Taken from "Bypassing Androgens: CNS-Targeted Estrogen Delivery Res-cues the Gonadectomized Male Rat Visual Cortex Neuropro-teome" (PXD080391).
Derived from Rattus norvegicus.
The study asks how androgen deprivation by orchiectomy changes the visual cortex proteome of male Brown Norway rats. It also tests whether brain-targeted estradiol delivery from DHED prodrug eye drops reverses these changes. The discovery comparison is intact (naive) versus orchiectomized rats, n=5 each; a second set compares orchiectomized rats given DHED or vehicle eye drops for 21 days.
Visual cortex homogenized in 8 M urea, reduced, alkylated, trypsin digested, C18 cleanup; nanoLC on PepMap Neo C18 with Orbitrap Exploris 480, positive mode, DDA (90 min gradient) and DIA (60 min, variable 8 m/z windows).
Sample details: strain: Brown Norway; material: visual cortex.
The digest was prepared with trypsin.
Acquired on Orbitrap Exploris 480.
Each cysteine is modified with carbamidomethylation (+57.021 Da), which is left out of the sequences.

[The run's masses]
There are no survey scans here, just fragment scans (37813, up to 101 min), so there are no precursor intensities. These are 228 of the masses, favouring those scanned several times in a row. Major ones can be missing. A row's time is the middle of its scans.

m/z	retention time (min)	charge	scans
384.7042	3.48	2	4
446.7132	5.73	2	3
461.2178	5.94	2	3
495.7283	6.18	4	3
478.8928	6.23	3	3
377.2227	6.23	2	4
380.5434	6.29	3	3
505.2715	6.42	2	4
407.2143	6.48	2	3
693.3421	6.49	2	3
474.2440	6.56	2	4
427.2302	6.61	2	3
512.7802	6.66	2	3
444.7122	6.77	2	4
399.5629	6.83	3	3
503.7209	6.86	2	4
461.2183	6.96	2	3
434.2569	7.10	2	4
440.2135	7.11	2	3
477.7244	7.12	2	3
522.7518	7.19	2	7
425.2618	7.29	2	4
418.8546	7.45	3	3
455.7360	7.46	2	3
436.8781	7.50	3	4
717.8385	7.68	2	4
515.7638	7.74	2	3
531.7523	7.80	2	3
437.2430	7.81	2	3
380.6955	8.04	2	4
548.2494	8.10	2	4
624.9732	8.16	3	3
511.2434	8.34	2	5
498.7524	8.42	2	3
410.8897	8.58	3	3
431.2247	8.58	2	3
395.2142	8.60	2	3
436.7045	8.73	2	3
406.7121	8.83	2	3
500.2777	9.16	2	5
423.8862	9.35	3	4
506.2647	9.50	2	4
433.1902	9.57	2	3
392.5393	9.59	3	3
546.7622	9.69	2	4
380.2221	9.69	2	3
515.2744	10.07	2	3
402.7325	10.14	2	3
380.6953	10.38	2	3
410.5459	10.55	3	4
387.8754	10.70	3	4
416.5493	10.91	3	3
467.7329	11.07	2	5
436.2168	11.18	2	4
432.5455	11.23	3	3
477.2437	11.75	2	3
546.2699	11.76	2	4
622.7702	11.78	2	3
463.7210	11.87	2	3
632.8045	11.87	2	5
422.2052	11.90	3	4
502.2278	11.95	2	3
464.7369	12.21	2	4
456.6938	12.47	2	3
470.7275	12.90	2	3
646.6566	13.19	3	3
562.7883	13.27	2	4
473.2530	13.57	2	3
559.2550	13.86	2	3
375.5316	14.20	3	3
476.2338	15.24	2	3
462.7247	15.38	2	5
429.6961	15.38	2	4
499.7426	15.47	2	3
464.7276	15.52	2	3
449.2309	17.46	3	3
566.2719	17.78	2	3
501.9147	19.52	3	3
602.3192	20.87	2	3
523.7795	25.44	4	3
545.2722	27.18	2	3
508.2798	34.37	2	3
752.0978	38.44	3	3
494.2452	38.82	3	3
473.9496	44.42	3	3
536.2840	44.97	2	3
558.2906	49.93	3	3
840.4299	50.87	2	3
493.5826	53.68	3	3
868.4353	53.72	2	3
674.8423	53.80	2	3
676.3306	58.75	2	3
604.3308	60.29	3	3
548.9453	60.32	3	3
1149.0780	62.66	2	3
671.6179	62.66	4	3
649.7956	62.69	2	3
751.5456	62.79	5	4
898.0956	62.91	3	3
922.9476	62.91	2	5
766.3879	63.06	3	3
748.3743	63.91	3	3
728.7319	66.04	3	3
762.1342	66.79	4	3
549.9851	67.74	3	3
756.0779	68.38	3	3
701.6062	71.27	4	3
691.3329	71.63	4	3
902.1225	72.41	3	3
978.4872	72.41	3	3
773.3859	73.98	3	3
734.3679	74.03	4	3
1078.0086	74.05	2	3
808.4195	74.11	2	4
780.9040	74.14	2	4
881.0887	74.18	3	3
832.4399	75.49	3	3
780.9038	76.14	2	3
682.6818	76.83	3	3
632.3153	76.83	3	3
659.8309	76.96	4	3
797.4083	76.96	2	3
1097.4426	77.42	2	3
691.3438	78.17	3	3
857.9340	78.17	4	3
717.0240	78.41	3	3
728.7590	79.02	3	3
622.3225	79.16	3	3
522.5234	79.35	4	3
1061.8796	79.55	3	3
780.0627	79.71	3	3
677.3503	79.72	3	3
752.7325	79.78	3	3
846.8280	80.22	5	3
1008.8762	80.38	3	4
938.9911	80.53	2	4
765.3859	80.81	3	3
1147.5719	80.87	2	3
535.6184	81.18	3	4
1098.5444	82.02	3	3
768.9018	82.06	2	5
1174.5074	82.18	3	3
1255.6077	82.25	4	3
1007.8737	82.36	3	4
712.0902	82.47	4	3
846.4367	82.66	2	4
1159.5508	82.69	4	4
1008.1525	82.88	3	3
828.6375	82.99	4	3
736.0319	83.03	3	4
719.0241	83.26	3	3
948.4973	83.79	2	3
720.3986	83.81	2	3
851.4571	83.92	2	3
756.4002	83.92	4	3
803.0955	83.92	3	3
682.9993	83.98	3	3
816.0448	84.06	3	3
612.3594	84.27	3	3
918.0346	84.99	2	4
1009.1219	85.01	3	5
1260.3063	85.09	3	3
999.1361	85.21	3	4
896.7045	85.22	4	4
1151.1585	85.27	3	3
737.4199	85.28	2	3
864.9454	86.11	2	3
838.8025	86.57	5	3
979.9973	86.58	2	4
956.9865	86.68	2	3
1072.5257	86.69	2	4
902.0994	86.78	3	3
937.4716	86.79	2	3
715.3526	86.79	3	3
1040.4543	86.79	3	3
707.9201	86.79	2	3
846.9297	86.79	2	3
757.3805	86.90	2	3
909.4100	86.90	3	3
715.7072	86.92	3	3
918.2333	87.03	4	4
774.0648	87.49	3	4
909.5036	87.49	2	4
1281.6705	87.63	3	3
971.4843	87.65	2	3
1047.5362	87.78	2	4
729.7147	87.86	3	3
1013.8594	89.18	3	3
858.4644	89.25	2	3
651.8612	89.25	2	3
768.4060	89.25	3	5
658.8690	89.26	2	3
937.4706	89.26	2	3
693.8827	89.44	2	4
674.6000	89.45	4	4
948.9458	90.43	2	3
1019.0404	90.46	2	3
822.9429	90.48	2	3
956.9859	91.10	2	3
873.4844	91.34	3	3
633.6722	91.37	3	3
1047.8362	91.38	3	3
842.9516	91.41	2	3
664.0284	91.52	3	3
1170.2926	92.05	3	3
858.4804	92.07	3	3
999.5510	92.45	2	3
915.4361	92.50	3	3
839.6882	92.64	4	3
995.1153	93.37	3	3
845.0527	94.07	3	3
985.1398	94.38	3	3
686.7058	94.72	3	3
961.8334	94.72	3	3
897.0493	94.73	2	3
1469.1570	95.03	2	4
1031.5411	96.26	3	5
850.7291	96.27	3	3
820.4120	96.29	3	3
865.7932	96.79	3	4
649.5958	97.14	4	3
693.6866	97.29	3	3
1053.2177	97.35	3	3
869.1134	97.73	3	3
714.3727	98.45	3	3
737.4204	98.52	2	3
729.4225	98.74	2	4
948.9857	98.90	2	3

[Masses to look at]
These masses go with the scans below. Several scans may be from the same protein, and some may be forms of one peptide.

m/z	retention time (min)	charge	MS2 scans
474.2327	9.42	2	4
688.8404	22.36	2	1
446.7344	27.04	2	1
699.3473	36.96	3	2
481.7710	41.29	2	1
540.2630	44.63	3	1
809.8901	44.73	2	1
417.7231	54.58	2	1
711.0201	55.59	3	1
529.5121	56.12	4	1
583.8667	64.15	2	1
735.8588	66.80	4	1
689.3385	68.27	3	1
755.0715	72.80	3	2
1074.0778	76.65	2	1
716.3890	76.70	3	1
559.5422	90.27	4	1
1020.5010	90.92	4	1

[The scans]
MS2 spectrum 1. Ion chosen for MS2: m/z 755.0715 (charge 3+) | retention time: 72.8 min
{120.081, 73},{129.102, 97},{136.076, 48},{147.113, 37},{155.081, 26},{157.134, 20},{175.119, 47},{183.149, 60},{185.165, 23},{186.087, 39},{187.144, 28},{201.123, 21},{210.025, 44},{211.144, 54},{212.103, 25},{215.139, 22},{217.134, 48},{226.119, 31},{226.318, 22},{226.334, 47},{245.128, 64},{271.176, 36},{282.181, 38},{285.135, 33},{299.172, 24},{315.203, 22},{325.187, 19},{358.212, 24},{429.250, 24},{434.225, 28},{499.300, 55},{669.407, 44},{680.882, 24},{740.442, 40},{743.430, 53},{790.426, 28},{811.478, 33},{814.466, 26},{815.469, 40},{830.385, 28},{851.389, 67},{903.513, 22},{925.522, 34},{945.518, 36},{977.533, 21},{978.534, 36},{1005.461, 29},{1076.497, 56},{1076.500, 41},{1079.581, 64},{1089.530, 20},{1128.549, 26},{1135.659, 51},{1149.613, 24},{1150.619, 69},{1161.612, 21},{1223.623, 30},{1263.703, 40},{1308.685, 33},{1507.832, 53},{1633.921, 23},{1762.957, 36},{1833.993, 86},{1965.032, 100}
First choice: GGAIMAEAVRGDPLNAAGLPLNR
Probability: 0.99
Protein: Acetylserotonin O-methyltransferase-like (Asmtl, D4AA35)
Marked peaks: 1965.032 -> y19, 1833.993 -> y18, 499.300 -> y4, 1135.659 -> y11, 175.119 -> y1, 669.407 -> y6, 740.442 -> y7, 186.087 -> b3, 1762.957 -> y17, 271.176 -> a4, 925.522 -> y9, 811.478 -> y8, 1128.549 -> b12, 299.172 -> b4, 1633.921 -> y16, 325.187 -> int PLN

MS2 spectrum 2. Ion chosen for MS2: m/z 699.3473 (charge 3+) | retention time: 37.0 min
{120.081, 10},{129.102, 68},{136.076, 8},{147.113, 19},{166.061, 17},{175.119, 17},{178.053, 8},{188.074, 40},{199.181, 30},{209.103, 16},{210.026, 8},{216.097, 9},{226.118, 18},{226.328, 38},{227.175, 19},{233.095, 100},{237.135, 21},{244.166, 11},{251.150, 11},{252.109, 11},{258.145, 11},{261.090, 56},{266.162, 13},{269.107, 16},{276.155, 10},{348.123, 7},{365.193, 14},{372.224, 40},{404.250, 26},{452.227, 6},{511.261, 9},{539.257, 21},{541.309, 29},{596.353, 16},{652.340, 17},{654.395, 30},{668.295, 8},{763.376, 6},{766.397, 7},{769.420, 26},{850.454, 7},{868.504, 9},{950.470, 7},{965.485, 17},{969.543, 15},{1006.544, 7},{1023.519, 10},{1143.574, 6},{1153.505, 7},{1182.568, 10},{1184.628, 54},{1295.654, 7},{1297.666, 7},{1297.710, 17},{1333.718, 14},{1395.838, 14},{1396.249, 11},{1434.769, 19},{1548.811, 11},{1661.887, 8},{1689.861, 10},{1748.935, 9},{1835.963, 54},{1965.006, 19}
First choice: MESSINHISQTVDIHKEK
Probability: 0.90
Protein: Abl interactor 1 (Abi1, Q9QZM5)
Marked peaks: 233.095 -> a2, 129.102 -> y1-H2O, 261.090 -> b2, 1184.628 -> y10, 1835.963 -> y16, 654.395 -> y5, 541.309 -> y4, 404.250 -> y3, 769.420 -> y6, 1434.769 -> y12, 147.113 -> y1, 1965.006 -> y17, 1297.710 -> y11, 969.543 -> y8, 365.193 -> int INH, 266.162 -> int HK, 251.150 -> int HI, 1548.811 -> y13, 258.145 -> y2-H2O, 252.109 -> int NH, 276.155 -> y2, 1748.935 -> y15, 216.097 -> int SQ, 1661.887 -> y14, 348.123 -> b3, 766.397 -> y13-NH3^2, 452.227 -> int SINH

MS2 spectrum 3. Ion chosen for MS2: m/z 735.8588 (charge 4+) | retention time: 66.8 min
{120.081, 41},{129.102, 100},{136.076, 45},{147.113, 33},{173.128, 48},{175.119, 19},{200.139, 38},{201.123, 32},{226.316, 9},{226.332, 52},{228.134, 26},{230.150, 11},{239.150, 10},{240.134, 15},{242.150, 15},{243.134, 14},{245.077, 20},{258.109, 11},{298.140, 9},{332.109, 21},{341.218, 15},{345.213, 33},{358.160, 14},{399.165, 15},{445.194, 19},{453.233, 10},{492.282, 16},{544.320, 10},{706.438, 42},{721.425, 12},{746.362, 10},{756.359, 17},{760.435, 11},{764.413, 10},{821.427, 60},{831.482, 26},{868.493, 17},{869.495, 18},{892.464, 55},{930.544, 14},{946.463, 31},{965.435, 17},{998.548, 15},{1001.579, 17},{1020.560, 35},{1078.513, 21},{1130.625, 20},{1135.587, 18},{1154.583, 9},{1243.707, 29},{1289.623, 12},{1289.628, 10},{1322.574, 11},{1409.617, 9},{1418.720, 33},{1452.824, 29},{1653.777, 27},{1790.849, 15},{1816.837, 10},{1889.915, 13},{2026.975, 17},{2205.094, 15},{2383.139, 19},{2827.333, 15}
First choice: LSDELVQEHVEGGEPWDKAGGYGLQAR
Probability: 0.99
Protein: Acetylserotonin O-methyltransferase-like (Asmtl, D4AA35)
Marked peaks: 821.427 -> y8, 892.464 -> y9, 173.128 -> a2, 136.076 -> Imm-Y, 1020.560 -> y10, 1418.720 -> y13, 201.123 -> b2, 332.109 -> int SDE, 1078.513 -> y20^2, 175.119 -> y1, 2383.139 -> y22, 445.194 -> b4, 1135.587 -> y11, 2026.975 -> y19, 399.165 -> int PWD, 2827.333 -> y26, 1790.849 -> y17, 341.218 -> int LVQ, 358.160 -> int DEL, 1889.915 -> y18, 544.320 -> y5, 764.413 -> y7, 298.140 -> b3-H2O

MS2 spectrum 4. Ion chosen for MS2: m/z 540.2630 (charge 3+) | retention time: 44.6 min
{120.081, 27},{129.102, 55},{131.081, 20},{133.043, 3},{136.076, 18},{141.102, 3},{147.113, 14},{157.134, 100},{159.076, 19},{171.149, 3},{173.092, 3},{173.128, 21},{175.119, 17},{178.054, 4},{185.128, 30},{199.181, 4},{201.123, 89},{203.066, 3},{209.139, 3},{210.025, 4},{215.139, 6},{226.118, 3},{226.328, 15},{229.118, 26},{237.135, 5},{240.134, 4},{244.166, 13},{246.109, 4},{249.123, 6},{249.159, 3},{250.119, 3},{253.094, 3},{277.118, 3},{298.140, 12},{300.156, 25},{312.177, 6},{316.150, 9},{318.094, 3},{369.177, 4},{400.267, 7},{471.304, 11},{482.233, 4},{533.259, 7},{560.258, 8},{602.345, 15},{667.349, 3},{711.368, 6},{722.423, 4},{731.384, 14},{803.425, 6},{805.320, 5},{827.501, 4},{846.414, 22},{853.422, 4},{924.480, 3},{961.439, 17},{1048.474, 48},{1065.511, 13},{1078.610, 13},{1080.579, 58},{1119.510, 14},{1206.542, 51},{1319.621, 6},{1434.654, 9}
First choice: ALDISASDDEMARPK
Probability: 0.99
Protein: Acylamino-acid-releasing enzyme (Apeh, P13676)
Marked peaks: 157.134 -> a2, 201.123 -> int IS, 129.102 -> y1-H2O, 1206.542 -> y11, 1048.474 -> y9, 185.128 -> b2, 229.118 -> int LD, 300.156 -> b3, 846.414 -> y7, 173.128 -> int IS-CO, 131.081 -> int SA-CO, 159.076 -> int SA, 961.439 -> y8, 602.345 -> y5, 731.384 -> y6, 1119.510 -> y10, 147.113 -> y1, 244.166 -> y2, 298.140 -> int DIS-H2O, 471.304 -> y4, 316.150 -> int DIS, 1434.654 -> y13, 560.258 -> y10^2, 400.267 -> y3, 1319.621 -> y12, 246.109 -> int SAS, 318.094 -> int SDD, 203.066 -> int SD

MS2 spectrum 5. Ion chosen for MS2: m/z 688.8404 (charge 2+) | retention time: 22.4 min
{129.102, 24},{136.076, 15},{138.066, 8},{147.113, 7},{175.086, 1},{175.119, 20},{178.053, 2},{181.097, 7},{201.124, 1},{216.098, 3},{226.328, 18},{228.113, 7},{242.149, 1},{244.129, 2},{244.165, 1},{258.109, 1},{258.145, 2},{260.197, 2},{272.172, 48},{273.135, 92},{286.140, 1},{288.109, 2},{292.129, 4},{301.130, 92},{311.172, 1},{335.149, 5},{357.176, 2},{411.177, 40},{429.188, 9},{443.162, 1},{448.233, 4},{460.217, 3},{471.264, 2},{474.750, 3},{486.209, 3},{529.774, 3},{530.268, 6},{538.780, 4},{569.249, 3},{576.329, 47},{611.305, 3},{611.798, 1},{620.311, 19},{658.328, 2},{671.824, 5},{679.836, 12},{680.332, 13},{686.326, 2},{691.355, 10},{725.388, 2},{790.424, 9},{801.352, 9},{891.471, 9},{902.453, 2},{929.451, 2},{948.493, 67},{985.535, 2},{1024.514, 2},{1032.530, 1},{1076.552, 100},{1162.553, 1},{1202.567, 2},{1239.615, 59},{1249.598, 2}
First choice: HYQGTVDKLCR
Probability: 0.99
Protein: Syntaxin-binding protein 1 (Stxbp1, P61765)
Marked peaks: 1076.552 -> y9, 301.130 -> b2, 273.135 -> a2, 948.493 -> y8, 1239.615 -> y10, 576.329 -> y4, 411.177 -> b3-H2O, 175.119 -> y1, 620.311 -> y10^2, 136.076 -> Imm-Y, 680.332 -> precursor-NH3^2, 679.836 -> precursor-H2O^2, 691.355 -> y5, 790.424 -> y6, 801.352 -> b7, 891.471 -> y7, 429.188 -> b3, 530.268 -> y9-NH3^2, 335.149 -> y2, 448.233 -> y3, 292.129 -> int YQ, 538.780 -> y9^2, 529.774 -> y9-H2O^2, 569.249 -> b5-H2O, 611.305 -> y10-H2O^2, 486.209 -> b4, 474.750 -> y8^2, 686.326 -> b6, 258.145 -> int GTV, 244.129 -> int DK, 1024.514 -> b9-H2O, 658.328 -> a6, 929.451 -> b8, 1202.567 -> b10, 611.798 -> y10-NH3^2, 201.124 -> int TV

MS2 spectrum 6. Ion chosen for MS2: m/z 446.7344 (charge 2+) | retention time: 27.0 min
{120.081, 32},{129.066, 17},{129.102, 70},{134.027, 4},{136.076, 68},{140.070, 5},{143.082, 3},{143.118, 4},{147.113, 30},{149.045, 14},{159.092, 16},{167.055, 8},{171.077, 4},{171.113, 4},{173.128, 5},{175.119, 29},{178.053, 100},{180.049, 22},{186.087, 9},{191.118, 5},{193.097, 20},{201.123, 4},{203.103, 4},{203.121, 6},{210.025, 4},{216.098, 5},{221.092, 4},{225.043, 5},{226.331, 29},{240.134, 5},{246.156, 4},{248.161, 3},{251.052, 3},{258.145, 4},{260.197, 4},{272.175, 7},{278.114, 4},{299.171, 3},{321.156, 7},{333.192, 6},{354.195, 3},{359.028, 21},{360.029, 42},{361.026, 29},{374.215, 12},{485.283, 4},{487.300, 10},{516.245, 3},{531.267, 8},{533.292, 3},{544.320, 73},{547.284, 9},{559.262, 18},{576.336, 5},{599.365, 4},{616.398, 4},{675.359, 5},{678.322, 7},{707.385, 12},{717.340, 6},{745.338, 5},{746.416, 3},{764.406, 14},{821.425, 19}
Relative to scan 3, this peptide measures about 2047.95 Da lighter. Recurring here: that scan's y1, y5, y7 and y8.
First choice: AGGYGLQAR
Probability: 0.99
Protein: Acetylserotonin O-methyltransferase-like (Asmtl, D4AA35)
Marked peaks: 544.320 -> y5, 136.076 -> Imm-Y, 175.119 -> y1, 821.425 -> y8, 129.066 -> b2, 764.406 -> y7, 707.385 -> y6, 374.215 -> y3, 487.300 -> y4, 186.087 -> b3, 246.156 -> y2, 278.114 -> int GGY, 354.195 -> y6^2, 299.171 -> int GLQ

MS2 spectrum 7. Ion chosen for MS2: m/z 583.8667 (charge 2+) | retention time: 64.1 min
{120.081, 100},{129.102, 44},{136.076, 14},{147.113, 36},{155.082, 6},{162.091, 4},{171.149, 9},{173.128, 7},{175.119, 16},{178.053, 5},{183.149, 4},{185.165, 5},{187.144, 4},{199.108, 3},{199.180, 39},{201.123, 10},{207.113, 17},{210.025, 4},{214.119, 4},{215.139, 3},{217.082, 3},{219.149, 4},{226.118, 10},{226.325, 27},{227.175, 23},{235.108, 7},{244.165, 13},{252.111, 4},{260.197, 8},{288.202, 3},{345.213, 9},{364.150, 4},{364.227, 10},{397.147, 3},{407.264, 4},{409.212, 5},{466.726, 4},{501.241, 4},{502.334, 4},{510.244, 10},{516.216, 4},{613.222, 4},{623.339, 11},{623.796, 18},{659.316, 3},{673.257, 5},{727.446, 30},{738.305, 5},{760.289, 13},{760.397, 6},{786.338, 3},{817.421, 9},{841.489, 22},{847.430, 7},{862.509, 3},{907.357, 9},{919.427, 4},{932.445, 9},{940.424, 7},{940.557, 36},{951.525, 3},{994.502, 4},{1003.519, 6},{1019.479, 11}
First choice: IIVNPQTILR
Probability: 0.99
Protein: Large ribosomal subunit protein bL21m (Mrpl21, A0A8I5ZYV7)
Marked peaks: 199.180 -> a2, 940.557 -> y8, 727.446 -> y6, 227.175 -> b2, 841.489 -> y7, 175.119 -> y1, 364.227 -> y6^2, 502.334 -> y4, 288.202 -> y2, 862.509 -> b8-NH3

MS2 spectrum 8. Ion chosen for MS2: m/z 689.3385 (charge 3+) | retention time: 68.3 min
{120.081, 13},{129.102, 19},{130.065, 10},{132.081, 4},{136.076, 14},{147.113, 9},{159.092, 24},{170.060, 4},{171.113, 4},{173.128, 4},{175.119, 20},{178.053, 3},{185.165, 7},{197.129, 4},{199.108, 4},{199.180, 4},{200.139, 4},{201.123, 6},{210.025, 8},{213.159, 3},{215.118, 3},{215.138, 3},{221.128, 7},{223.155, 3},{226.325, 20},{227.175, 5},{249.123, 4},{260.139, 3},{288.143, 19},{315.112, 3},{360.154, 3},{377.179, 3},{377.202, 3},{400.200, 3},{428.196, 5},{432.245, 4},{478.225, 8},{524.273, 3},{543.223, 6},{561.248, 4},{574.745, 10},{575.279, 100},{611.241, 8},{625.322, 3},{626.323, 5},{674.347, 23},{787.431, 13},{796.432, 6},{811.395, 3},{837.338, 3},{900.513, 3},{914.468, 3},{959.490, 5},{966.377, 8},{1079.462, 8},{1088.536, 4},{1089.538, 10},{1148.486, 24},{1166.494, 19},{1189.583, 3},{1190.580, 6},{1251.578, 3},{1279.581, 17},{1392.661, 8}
First choice: SGVDDHPEELSLLVPTSDR
Probability: 0.99
Protein: Dysbindin domain-containing protein 2 (Dbndd2, A0ABK0LCG8)
Marked peaks: 575.279 -> y5, 1148.486 -> b11-H2O, 674.347 -> y6, 175.119 -> y1, 1166.494 -> b11, 288.143 -> y5^2, 1279.581 -> b12, 787.431 -> y7, 574.745 -> b11-H2O^2, 966.377 -> b9, 1079.462 -> b10, 1392.661 -> b13, 478.225 -> y4, 611.241 -> b6, 185.165 -> int LV-CO, 201.123 -> int LS, 227.175 -> int LL, 173.128 -> int LS-CO, 171.113 -> int PT-CO, 199.108 -> int PT, 197.129 -> int VP, 199.180 -> int LL-CO, 213.159 -> int LV, 837.338 -> b8, 360.154 -> y3-NH3, 377.179 -> y3, 1251.578 -> a12, 900.513 -> y8

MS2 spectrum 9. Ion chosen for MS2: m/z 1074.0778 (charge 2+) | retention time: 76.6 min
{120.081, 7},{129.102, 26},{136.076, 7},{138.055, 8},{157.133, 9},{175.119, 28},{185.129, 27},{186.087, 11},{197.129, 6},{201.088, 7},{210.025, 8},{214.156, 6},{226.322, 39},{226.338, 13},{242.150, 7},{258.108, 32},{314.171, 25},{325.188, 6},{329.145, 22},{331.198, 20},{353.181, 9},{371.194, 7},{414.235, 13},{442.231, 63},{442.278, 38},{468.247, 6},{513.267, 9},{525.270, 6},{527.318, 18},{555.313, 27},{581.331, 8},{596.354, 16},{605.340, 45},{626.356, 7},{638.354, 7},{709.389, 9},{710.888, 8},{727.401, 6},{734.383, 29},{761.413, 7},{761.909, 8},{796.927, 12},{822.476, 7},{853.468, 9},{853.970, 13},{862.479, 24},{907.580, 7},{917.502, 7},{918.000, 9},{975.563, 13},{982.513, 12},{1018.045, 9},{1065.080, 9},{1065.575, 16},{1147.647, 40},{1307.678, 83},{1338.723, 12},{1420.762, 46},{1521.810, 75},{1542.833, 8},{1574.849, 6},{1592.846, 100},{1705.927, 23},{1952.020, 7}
First choice: LAEQIATLCATLKEYPAVR
Probability: 0.99
Protein: Syntaxin-binding protein 1 (Stxbp1, P61765)
Marked peaks: 1592.846 -> y14, 1307.678 -> y11, 1521.810 -> y13, 442.231 -> b4, 1420.762 -> y12, 605.340 -> y5, 1147.647 -> y10, 442.278 -> y4, 258.108 -> int EQ, 734.383 -> y6, 175.119 -> y1, 555.313 -> b5, 185.129 -> b2, 314.171 -> b3, 862.479 -> y7, 1705.927 -> y15, 329.145 -> int AEQ, 527.318 -> a5, 1065.575 -> precursor-NH3^2, 975.563 -> y8, 853.970 -> y15^2 13C, 414.235 -> a4, 796.927 -> y14^2, 853.468 -> y15^2, 918.000 -> y16^2 13C, 157.133 -> a2, 1065.080 -> precursor-H2O^2, 709.389 -> b7-H2O, 353.181 -> int EQI-H2O, 761.909 -> y13^2 13C, 710.888 -> y12^2, 1542.833 -> b14, 201.088 -> int AE, 626.356 -> b6, 822.476 -> b8-H2O, 761.413 -> y13^2, 242.150 -> int QI, 136.076 -> Imm-Y, 917.502 -> y16^2, 371.194 -> int EQI, 727.401 -> b7, 214.156 -> int QI-CO, 1574.849 -> y14-H2O

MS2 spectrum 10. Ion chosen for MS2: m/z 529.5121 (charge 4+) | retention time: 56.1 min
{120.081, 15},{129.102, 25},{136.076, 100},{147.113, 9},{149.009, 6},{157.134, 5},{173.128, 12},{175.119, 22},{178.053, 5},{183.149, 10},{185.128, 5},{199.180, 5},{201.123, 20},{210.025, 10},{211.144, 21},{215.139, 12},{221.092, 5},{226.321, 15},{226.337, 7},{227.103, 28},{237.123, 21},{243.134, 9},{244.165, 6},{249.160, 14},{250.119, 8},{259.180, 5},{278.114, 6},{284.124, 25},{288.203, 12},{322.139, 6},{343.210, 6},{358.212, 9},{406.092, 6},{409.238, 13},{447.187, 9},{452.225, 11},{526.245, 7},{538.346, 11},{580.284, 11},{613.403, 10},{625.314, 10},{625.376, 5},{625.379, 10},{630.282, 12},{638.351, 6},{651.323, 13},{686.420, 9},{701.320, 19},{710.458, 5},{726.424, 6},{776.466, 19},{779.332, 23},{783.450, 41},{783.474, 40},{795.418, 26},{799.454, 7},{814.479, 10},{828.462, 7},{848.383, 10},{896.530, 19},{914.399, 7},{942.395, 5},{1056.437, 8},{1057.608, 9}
First choice: AGSRYEN(+0.98)YNYLGTSHLLR
Probability: 0.90
Protein: Cytochrome b-c1 complex subunit 2, mitochondrial (Uqcrc2, P32551)
Marked peaks: 136.076 -> Imm-Y, 783.450 -> y7, 779.332 -> b7, 175.119 -> y1, 896.530 -> y8, 288.203 -> y2, 538.346 -> y4, 625.379 -> y5, 1056.437 -> b9, 914.399 -> a8, 726.424 -> y6, 942.395 -> b8

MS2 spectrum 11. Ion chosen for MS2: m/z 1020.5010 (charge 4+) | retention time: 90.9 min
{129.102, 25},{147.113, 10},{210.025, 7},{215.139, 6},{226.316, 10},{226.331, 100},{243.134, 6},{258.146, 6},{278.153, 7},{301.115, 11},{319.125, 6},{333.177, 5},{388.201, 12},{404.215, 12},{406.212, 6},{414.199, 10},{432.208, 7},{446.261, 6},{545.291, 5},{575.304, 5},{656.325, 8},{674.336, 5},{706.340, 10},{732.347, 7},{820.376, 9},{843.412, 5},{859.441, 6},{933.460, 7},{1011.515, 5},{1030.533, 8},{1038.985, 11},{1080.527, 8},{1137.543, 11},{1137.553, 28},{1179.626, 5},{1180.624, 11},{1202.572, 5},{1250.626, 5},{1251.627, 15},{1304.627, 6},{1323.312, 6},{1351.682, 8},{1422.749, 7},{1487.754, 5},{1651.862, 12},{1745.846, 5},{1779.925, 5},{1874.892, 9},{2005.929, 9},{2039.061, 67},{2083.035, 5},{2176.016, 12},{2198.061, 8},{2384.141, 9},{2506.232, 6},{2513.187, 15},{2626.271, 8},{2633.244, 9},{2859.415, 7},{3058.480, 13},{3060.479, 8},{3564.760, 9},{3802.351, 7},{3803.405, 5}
First choice: LSQADPETQHLIIGADTIVAMEGQIMGKPCDREDALR
Probability: 0.90
Protein: Acetylserotonin O-methyltransferase-like (Asmtl, D4AA35)
Marked peaks: 1251.627 -> b24-NH3^2, 2176.016 -> y19, 1038.985 -> y18^2, 3564.760 -> y32, 2005.929 -> y17, 2633.244 -> y24, 1874.892 -> y16, 2859.415 -> y26, 1745.846 -> y15, 1202.572 -> b33^3
Looks chimeric with: SSSGLLEWDSKSDALETLGFLNHYQMK/3 at m/z 1019.50, with 147.113 -> y1, 278.153 -> y2, 319.125 -> b4, 406.212 -> y3, 432.208 -> b5, 545.291 -> b6, 674.336 -> b7, 820.376 -> y6, 933.460 -> y7, 1080.527 -> y8, 1137.553 -> y9, 1351.682 -> y11

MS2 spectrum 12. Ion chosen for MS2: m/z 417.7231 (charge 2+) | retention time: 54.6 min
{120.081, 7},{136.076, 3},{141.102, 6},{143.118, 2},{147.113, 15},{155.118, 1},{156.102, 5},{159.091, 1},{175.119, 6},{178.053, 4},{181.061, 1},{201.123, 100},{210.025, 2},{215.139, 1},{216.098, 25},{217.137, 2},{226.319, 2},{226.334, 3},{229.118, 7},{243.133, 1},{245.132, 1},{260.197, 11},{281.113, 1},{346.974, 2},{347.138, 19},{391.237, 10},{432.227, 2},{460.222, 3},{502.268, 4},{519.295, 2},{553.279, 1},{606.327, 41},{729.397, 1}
First choice: DLSQMLK
Probability: 0.98
Protein: Syntaxin-binding protein 1 (Stxbp1, P61765) (or a close relative)
Marked peaks: 201.123 -> a2, 606.327 -> y5, 216.098 -> int SQ, 347.138 -> int SQM, 147.113 -> y1, 260.197 -> y2, 391.237 -> y3, 229.118 -> b2, 502.268 -> y4-NH3, 460.222 -> int LSQM, 217.137 -> int ML-CO, 519.295 -> y4, 245.132 -> int ML

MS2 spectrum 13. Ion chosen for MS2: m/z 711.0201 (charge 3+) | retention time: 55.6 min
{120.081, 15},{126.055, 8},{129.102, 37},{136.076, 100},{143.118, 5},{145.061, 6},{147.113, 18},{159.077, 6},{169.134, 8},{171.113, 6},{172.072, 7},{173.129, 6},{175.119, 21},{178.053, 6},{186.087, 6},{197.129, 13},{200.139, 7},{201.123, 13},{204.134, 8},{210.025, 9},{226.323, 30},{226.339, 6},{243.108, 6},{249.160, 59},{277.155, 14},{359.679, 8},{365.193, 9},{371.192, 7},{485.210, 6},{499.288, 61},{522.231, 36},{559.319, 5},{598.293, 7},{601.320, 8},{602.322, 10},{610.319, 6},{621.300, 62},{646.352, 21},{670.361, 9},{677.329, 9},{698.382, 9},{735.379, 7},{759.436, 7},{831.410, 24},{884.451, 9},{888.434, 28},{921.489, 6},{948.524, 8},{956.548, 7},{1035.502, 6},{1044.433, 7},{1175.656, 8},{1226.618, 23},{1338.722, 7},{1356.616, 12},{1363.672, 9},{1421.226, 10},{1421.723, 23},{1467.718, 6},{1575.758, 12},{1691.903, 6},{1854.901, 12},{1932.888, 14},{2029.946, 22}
First choice: LYSGDQEYGGLHIAQPPTGK
Probability: 0.90
Protein: UBX domain-containing protein 2B (Ubxn2b, P0C627)
Marked peaks: 136.076 -> Imm-Y, 499.288 -> y5, 249.160 -> a2, 129.102 -> y1-H2O, 147.113 -> y1, 277.155 -> b2, 1854.901 -> y18, 365.193 -> int GGLH, 698.382 -> y7, 948.524 -> y9, 204.134 -> y2, 1175.656 -> y12, 1338.722 -> y13, 610.319 -> y6-NH3

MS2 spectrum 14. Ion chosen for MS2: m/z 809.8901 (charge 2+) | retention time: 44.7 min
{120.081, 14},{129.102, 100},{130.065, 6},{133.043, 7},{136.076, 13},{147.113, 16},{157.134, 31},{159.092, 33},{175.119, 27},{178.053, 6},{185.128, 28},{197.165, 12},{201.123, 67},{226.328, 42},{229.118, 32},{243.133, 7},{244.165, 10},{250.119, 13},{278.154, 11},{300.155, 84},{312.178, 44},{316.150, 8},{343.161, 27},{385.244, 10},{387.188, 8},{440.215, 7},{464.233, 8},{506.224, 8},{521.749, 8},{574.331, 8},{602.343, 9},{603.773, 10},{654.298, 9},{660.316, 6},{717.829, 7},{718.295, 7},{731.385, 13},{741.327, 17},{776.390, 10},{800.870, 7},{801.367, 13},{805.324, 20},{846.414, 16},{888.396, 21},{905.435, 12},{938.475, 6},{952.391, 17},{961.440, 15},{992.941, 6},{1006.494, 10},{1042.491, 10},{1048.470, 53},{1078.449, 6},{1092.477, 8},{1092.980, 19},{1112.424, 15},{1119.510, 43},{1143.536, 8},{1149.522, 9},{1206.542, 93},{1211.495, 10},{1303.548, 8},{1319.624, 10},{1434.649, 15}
Same neutral mass as scan 4, in a different charge state and at about the same time. The peaks in common include that scan's y6, y7, y8, y9, y10, y11, y12 and y13.
First choice: ALDISASDDEMARPK
Probability: 0.99
Protein: Acylamino-acid-releasing enzyme (Apeh, P13676)
Marked peaks: 129.102 -> y1-H2O, 1206.542 -> y11, 300.155 -> b3, 201.123 -> int IS, 1048.470 -> y9, 1119.510 -> y10, 229.118 -> int LD, 157.134 -> a2, 185.128 -> b2, 888.396 -> b9, 147.113 -> y1, 846.414 -> y7, 961.440 -> y8, 1434.649 -> y13, 731.385 -> y6, 603.773 -> y11^2, 244.165 -> y2, 1319.624 -> y12, 602.343 -> y5, 316.150 -> int DIS, 387.188 -> int DISA, 717.829 -> y13^2, 660.316 -> y12^2

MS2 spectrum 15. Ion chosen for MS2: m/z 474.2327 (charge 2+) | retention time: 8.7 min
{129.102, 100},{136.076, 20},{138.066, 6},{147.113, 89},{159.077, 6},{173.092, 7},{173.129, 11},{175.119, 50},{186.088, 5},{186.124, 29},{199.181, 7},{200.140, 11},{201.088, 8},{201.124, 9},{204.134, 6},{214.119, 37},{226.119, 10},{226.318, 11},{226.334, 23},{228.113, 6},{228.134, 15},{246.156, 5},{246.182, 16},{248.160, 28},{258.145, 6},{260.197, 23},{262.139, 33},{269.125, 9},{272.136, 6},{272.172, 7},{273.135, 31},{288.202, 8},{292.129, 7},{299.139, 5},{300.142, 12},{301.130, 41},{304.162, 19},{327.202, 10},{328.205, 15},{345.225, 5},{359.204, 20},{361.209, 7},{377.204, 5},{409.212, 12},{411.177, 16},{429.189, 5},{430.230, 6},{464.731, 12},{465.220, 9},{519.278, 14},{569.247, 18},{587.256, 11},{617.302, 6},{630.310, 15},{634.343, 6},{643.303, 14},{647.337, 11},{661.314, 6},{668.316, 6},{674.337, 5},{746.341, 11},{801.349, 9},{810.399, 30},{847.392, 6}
Against scan 5, this peptide measures about 429.22 Da lighter. Shared peaks include scan 5's b2, b3 and b7. Shifted by that mass: that scan's y4 to 147.113 (y1 here), y5 to 262.139 (y2 here), y6 to 361.209 (y3 here), y8 to 519.278 (y5 here), y9 to 647.337 (y6 here).
First choice: HYQGTVDK
Probability: 0.99
Protein: Syntaxin-binding protein 1 (Stxbp1, P61765)
Marked peaks: 129.102 -> y1-H2O, 147.113 -> y1, 301.130 -> b2, 262.139 -> y2, 273.135 -> a2, 810.399 -> y7, 136.076 -> Imm-Y, 569.247 -> b5-H2O, 411.177 -> b3-H2O, 630.310 -> y6-NH3, 519.278 -> y5, 647.337 -> y6, 587.256 -> b5, 801.349 -> b7, 361.209 -> y3, 668.316 -> b6-H2O, 258.145 -> int GTV, 429.189 -> b3

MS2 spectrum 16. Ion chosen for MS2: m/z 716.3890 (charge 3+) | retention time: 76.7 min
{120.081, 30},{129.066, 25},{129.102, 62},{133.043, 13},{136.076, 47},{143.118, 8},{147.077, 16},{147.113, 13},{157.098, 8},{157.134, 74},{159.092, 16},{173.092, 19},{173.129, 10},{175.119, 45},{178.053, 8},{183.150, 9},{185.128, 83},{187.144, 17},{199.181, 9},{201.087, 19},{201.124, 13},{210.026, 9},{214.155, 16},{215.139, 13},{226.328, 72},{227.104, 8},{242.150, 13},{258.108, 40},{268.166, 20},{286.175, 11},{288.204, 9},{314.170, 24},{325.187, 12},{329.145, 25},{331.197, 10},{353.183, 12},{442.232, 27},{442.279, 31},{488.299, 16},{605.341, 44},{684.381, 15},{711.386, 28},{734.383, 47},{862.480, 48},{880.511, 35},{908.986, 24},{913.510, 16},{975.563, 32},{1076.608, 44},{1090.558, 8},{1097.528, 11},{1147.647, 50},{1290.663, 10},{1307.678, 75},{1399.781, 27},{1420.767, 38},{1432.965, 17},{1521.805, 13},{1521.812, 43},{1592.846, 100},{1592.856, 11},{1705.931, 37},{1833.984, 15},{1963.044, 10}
Same neutral mass as scan 9, in a different charge state and at about the same time. The peaks in common include scan 9's y7, y8, y10, y11, y12, y13, y14 and y15.
First choice: LAEQIATLCATLKEYPAVR
Probability: 0.99
Protein: Syntaxin-binding protein 1 (Stxbp1, P61765)
Marked peaks: 1592.846 -> y14, 185.128 -> b2, 1307.678 -> y11, 157.134 -> a2, 1147.647 -> y10, 862.480 -> y7, 136.076 -> Imm-Y, 734.383 -> y6, 175.119 -> y1, 1076.608 -> y9, 605.341 -> y5, 1521.812 -> y13, 258.108 -> int EQ, 1420.767 -> y12, 1705.931 -> y15, 975.563 -> y8, 442.279 -> y4, 442.232 -> b4, 329.145 -> int AEQ, 314.170 -> b3, 908.986 -> y16-NH3^2, 268.166 -> int PAV, 201.087 -> int AE, 173.092 -> int AT, 187.144 -> int TL-CO, 214.155 -> int QI-CO, 1833.984 -> y16, 242.150 -> int QI, 133.043 -> Imm-C(cam), 215.139 -> int TL, 286.175 -> a3, 1290.663 -> y11-NH3, 1963.044 -> y17

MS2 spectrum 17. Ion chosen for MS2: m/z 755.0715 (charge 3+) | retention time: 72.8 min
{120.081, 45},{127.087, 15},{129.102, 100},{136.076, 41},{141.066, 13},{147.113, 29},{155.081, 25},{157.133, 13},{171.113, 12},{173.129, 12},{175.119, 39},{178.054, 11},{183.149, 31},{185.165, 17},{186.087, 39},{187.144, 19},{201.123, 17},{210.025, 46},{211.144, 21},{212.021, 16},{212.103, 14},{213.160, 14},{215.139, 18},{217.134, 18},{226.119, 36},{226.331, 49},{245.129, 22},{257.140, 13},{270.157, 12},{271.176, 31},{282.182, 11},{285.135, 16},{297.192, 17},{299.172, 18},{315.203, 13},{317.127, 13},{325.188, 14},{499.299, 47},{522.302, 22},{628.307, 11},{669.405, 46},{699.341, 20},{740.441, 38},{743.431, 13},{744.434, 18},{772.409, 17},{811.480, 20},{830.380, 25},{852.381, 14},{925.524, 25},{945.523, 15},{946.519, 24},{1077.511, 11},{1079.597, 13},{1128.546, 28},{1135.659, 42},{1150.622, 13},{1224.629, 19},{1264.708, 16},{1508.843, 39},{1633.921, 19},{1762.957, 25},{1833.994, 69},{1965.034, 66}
Same precursor as scan 1 and at about the same time. The peaks in common include scan 1's y7, y8, y9, y11, y16, y17, y18 and y19.
First choice: GGAIMAEAVRGDPLNAAGLPLNR
Probability: 0.99
Protein: Acetylserotonin O-methyltransferase-like (Asmtl, D4AA35)
Marked peaks: 1833.994 -> y18, 1965.034 -> y19, 499.299 -> y4, 669.405 -> y6, 1135.659 -> y11, 175.119 -> y1, 186.087 -> b3, 740.441 -> y7, 271.176 -> a4, 1128.546 -> b12, 925.524 -> y9, 1762.957 -> y17, 811.480 -> y8, 1633.921 -> y16, 299.172 -> b4, 325.188 -> int PLN

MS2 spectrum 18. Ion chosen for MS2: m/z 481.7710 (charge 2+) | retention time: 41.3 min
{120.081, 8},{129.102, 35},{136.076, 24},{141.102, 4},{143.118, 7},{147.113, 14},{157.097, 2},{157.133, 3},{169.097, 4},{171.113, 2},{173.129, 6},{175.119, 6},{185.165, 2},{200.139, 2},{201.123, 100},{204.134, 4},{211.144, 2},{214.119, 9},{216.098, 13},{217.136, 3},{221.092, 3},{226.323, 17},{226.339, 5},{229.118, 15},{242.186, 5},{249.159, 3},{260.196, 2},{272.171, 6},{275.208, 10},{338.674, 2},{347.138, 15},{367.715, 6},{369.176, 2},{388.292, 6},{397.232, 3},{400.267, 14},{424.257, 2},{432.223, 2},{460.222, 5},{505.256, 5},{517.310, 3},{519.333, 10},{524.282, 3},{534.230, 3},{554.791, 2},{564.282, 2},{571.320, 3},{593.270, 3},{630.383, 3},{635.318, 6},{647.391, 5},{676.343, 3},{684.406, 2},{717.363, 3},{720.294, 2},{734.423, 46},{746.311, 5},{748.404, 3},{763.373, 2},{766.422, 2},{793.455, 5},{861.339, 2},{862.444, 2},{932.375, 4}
Compared with scan 12, this peptide measures about 128.10 Da heavier. Recurring here: that scan's b2 and y1. Shifted by that mass: scan 12's y2 to 388.292 (y3 here), y3 to 519.333 (y4 here), y4 to 647.391 (y5 here), y5 to 734.423 (y6 here).
First choice: DLSQMLKK
Probability: 0.99
Protein: Syntaxin-binding protein 1 (Stxbp1, P61765)
Marked peaks: 201.123 -> a2, 734.423 -> y6, 129.102 -> y1-H2O, 229.118 -> b2, 347.138 -> int SQM, 147.113 -> y1, 216.098 -> int SQ, 275.208 -> y2, 519.333 -> y4, 388.292 -> y3, 367.715 -> y6^2, 242.186 -> int LK, 647.391 -> y5, 460.222 -> int LSQM, 424.257 -> y7^2
Looks chimeric with: VNLAM(+15.99)NVGK/2 at m/z 481.26, with 204.134 -> y2, 214.119 -> b2, 564.282 -> y5, 635.318 -> y6, 748.404 -> y7, 862.444 -> y8

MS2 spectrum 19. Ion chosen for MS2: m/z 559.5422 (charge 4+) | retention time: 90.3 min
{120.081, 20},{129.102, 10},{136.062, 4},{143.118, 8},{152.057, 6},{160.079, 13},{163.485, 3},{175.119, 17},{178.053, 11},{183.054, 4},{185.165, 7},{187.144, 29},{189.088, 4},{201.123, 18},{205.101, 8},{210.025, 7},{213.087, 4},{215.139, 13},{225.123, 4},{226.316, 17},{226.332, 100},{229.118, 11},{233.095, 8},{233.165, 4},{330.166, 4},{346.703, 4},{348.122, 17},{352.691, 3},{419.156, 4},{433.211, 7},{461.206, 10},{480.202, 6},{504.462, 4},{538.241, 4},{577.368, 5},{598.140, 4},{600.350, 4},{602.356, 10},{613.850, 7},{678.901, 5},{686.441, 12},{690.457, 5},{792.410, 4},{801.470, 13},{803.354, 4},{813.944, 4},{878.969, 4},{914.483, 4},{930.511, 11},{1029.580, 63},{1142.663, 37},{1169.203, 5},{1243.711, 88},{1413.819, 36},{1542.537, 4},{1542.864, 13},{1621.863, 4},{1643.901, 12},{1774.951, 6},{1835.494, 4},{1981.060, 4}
First choice: MTDIMTEGITIVEDINKRR
Probability: 0.99
Protein: Syntaxin-binding protein 1 (Stxbp1, P61765)
Marked peaks: 1243.711 -> y10, 1029.580 -> y8, 1142.663 -> y9, 1413.819 -> y12, 187.144 -> int IT-CO, 201.123 -> int DI-CO, 175.119 -> y1, 348.122 -> b3, 1542.864 -> y13, 215.139 -> int IT, 801.470 -> y6, 1643.901 -> y14, 686.441 -> y5, 930.511 -> y7, 229.118 -> int DI, 461.206 -> b4, 233.095 -> b2, 205.101 -> a2, 613.850 -> y10-NH3^2, 433.211 -> a4, 1774.951 -> y15, 678.901 -> y11^2, 878.969 -> y15-H2O^2, 330.166 -> int TDI, 813.944 -> y14-NH3^2, 419.156 -> int MTEG

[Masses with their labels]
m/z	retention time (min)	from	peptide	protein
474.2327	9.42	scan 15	HYQGTVDK	Stxbp1
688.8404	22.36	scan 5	HYQGTVDKLCR	Stxbp1
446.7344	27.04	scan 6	AGGYGLQAR	Asmtl
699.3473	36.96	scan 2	MESSINHISQTVDIHKEK	Abi1
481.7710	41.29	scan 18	DLSQMLKK	Stxbp1
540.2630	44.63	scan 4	ALDISASDDEMARPK	Apeh
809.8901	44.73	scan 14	ALDISASDDEMARPK	Apeh
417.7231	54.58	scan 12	DLSQMLK	Stxbp1 (or a close relative)
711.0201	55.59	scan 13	LYSGDQEYGGLHIAQPPTGK	Ubxn2b
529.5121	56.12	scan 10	AGSRYEN(+0.98)YNYLGTSHLLR	Uqcrc2
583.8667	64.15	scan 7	IIVNPQTILR	Mrpl21
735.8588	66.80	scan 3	LSDELVQEHVEGGEPWDKAGGYGLQAR	Asmtl
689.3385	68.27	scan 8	SGVDDHPEELSLLVPTSDR	Dbndd2
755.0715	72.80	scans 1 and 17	GGAIMAEAVRGDPLNAAGLPLNR	Asmtl
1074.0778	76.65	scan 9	LAEQIATLCATLKEYPAVR	Stxbp1
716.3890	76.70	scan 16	LAEQIATLCATLKEYPAVR	Stxbp1
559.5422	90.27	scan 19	MTDIMTEGITIVEDINKRR	Stxbp1
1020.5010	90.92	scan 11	LSQADPETQHLIIGADTIVAMEGQIMGKPCDREDALR	Asmtl

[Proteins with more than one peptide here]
- Scans 1, 3, 6, 11 and 17: 4 peptides of Acetylserotonin O-methyltransferase-like (Asmtl, D4AA35). These scans cover residues 73-109 and 155-204 of its 226 residues.
- Scans 5, 9, 12, 15, 16, 18 and 19: 6 peptides of Syntaxin-binding protein 1 (Stxbp1, P61765). These scans cover residues 47-65, 172-190, 326-333 and 357-367 of its 594 residues. 1 of the peptides could also come from a close relative.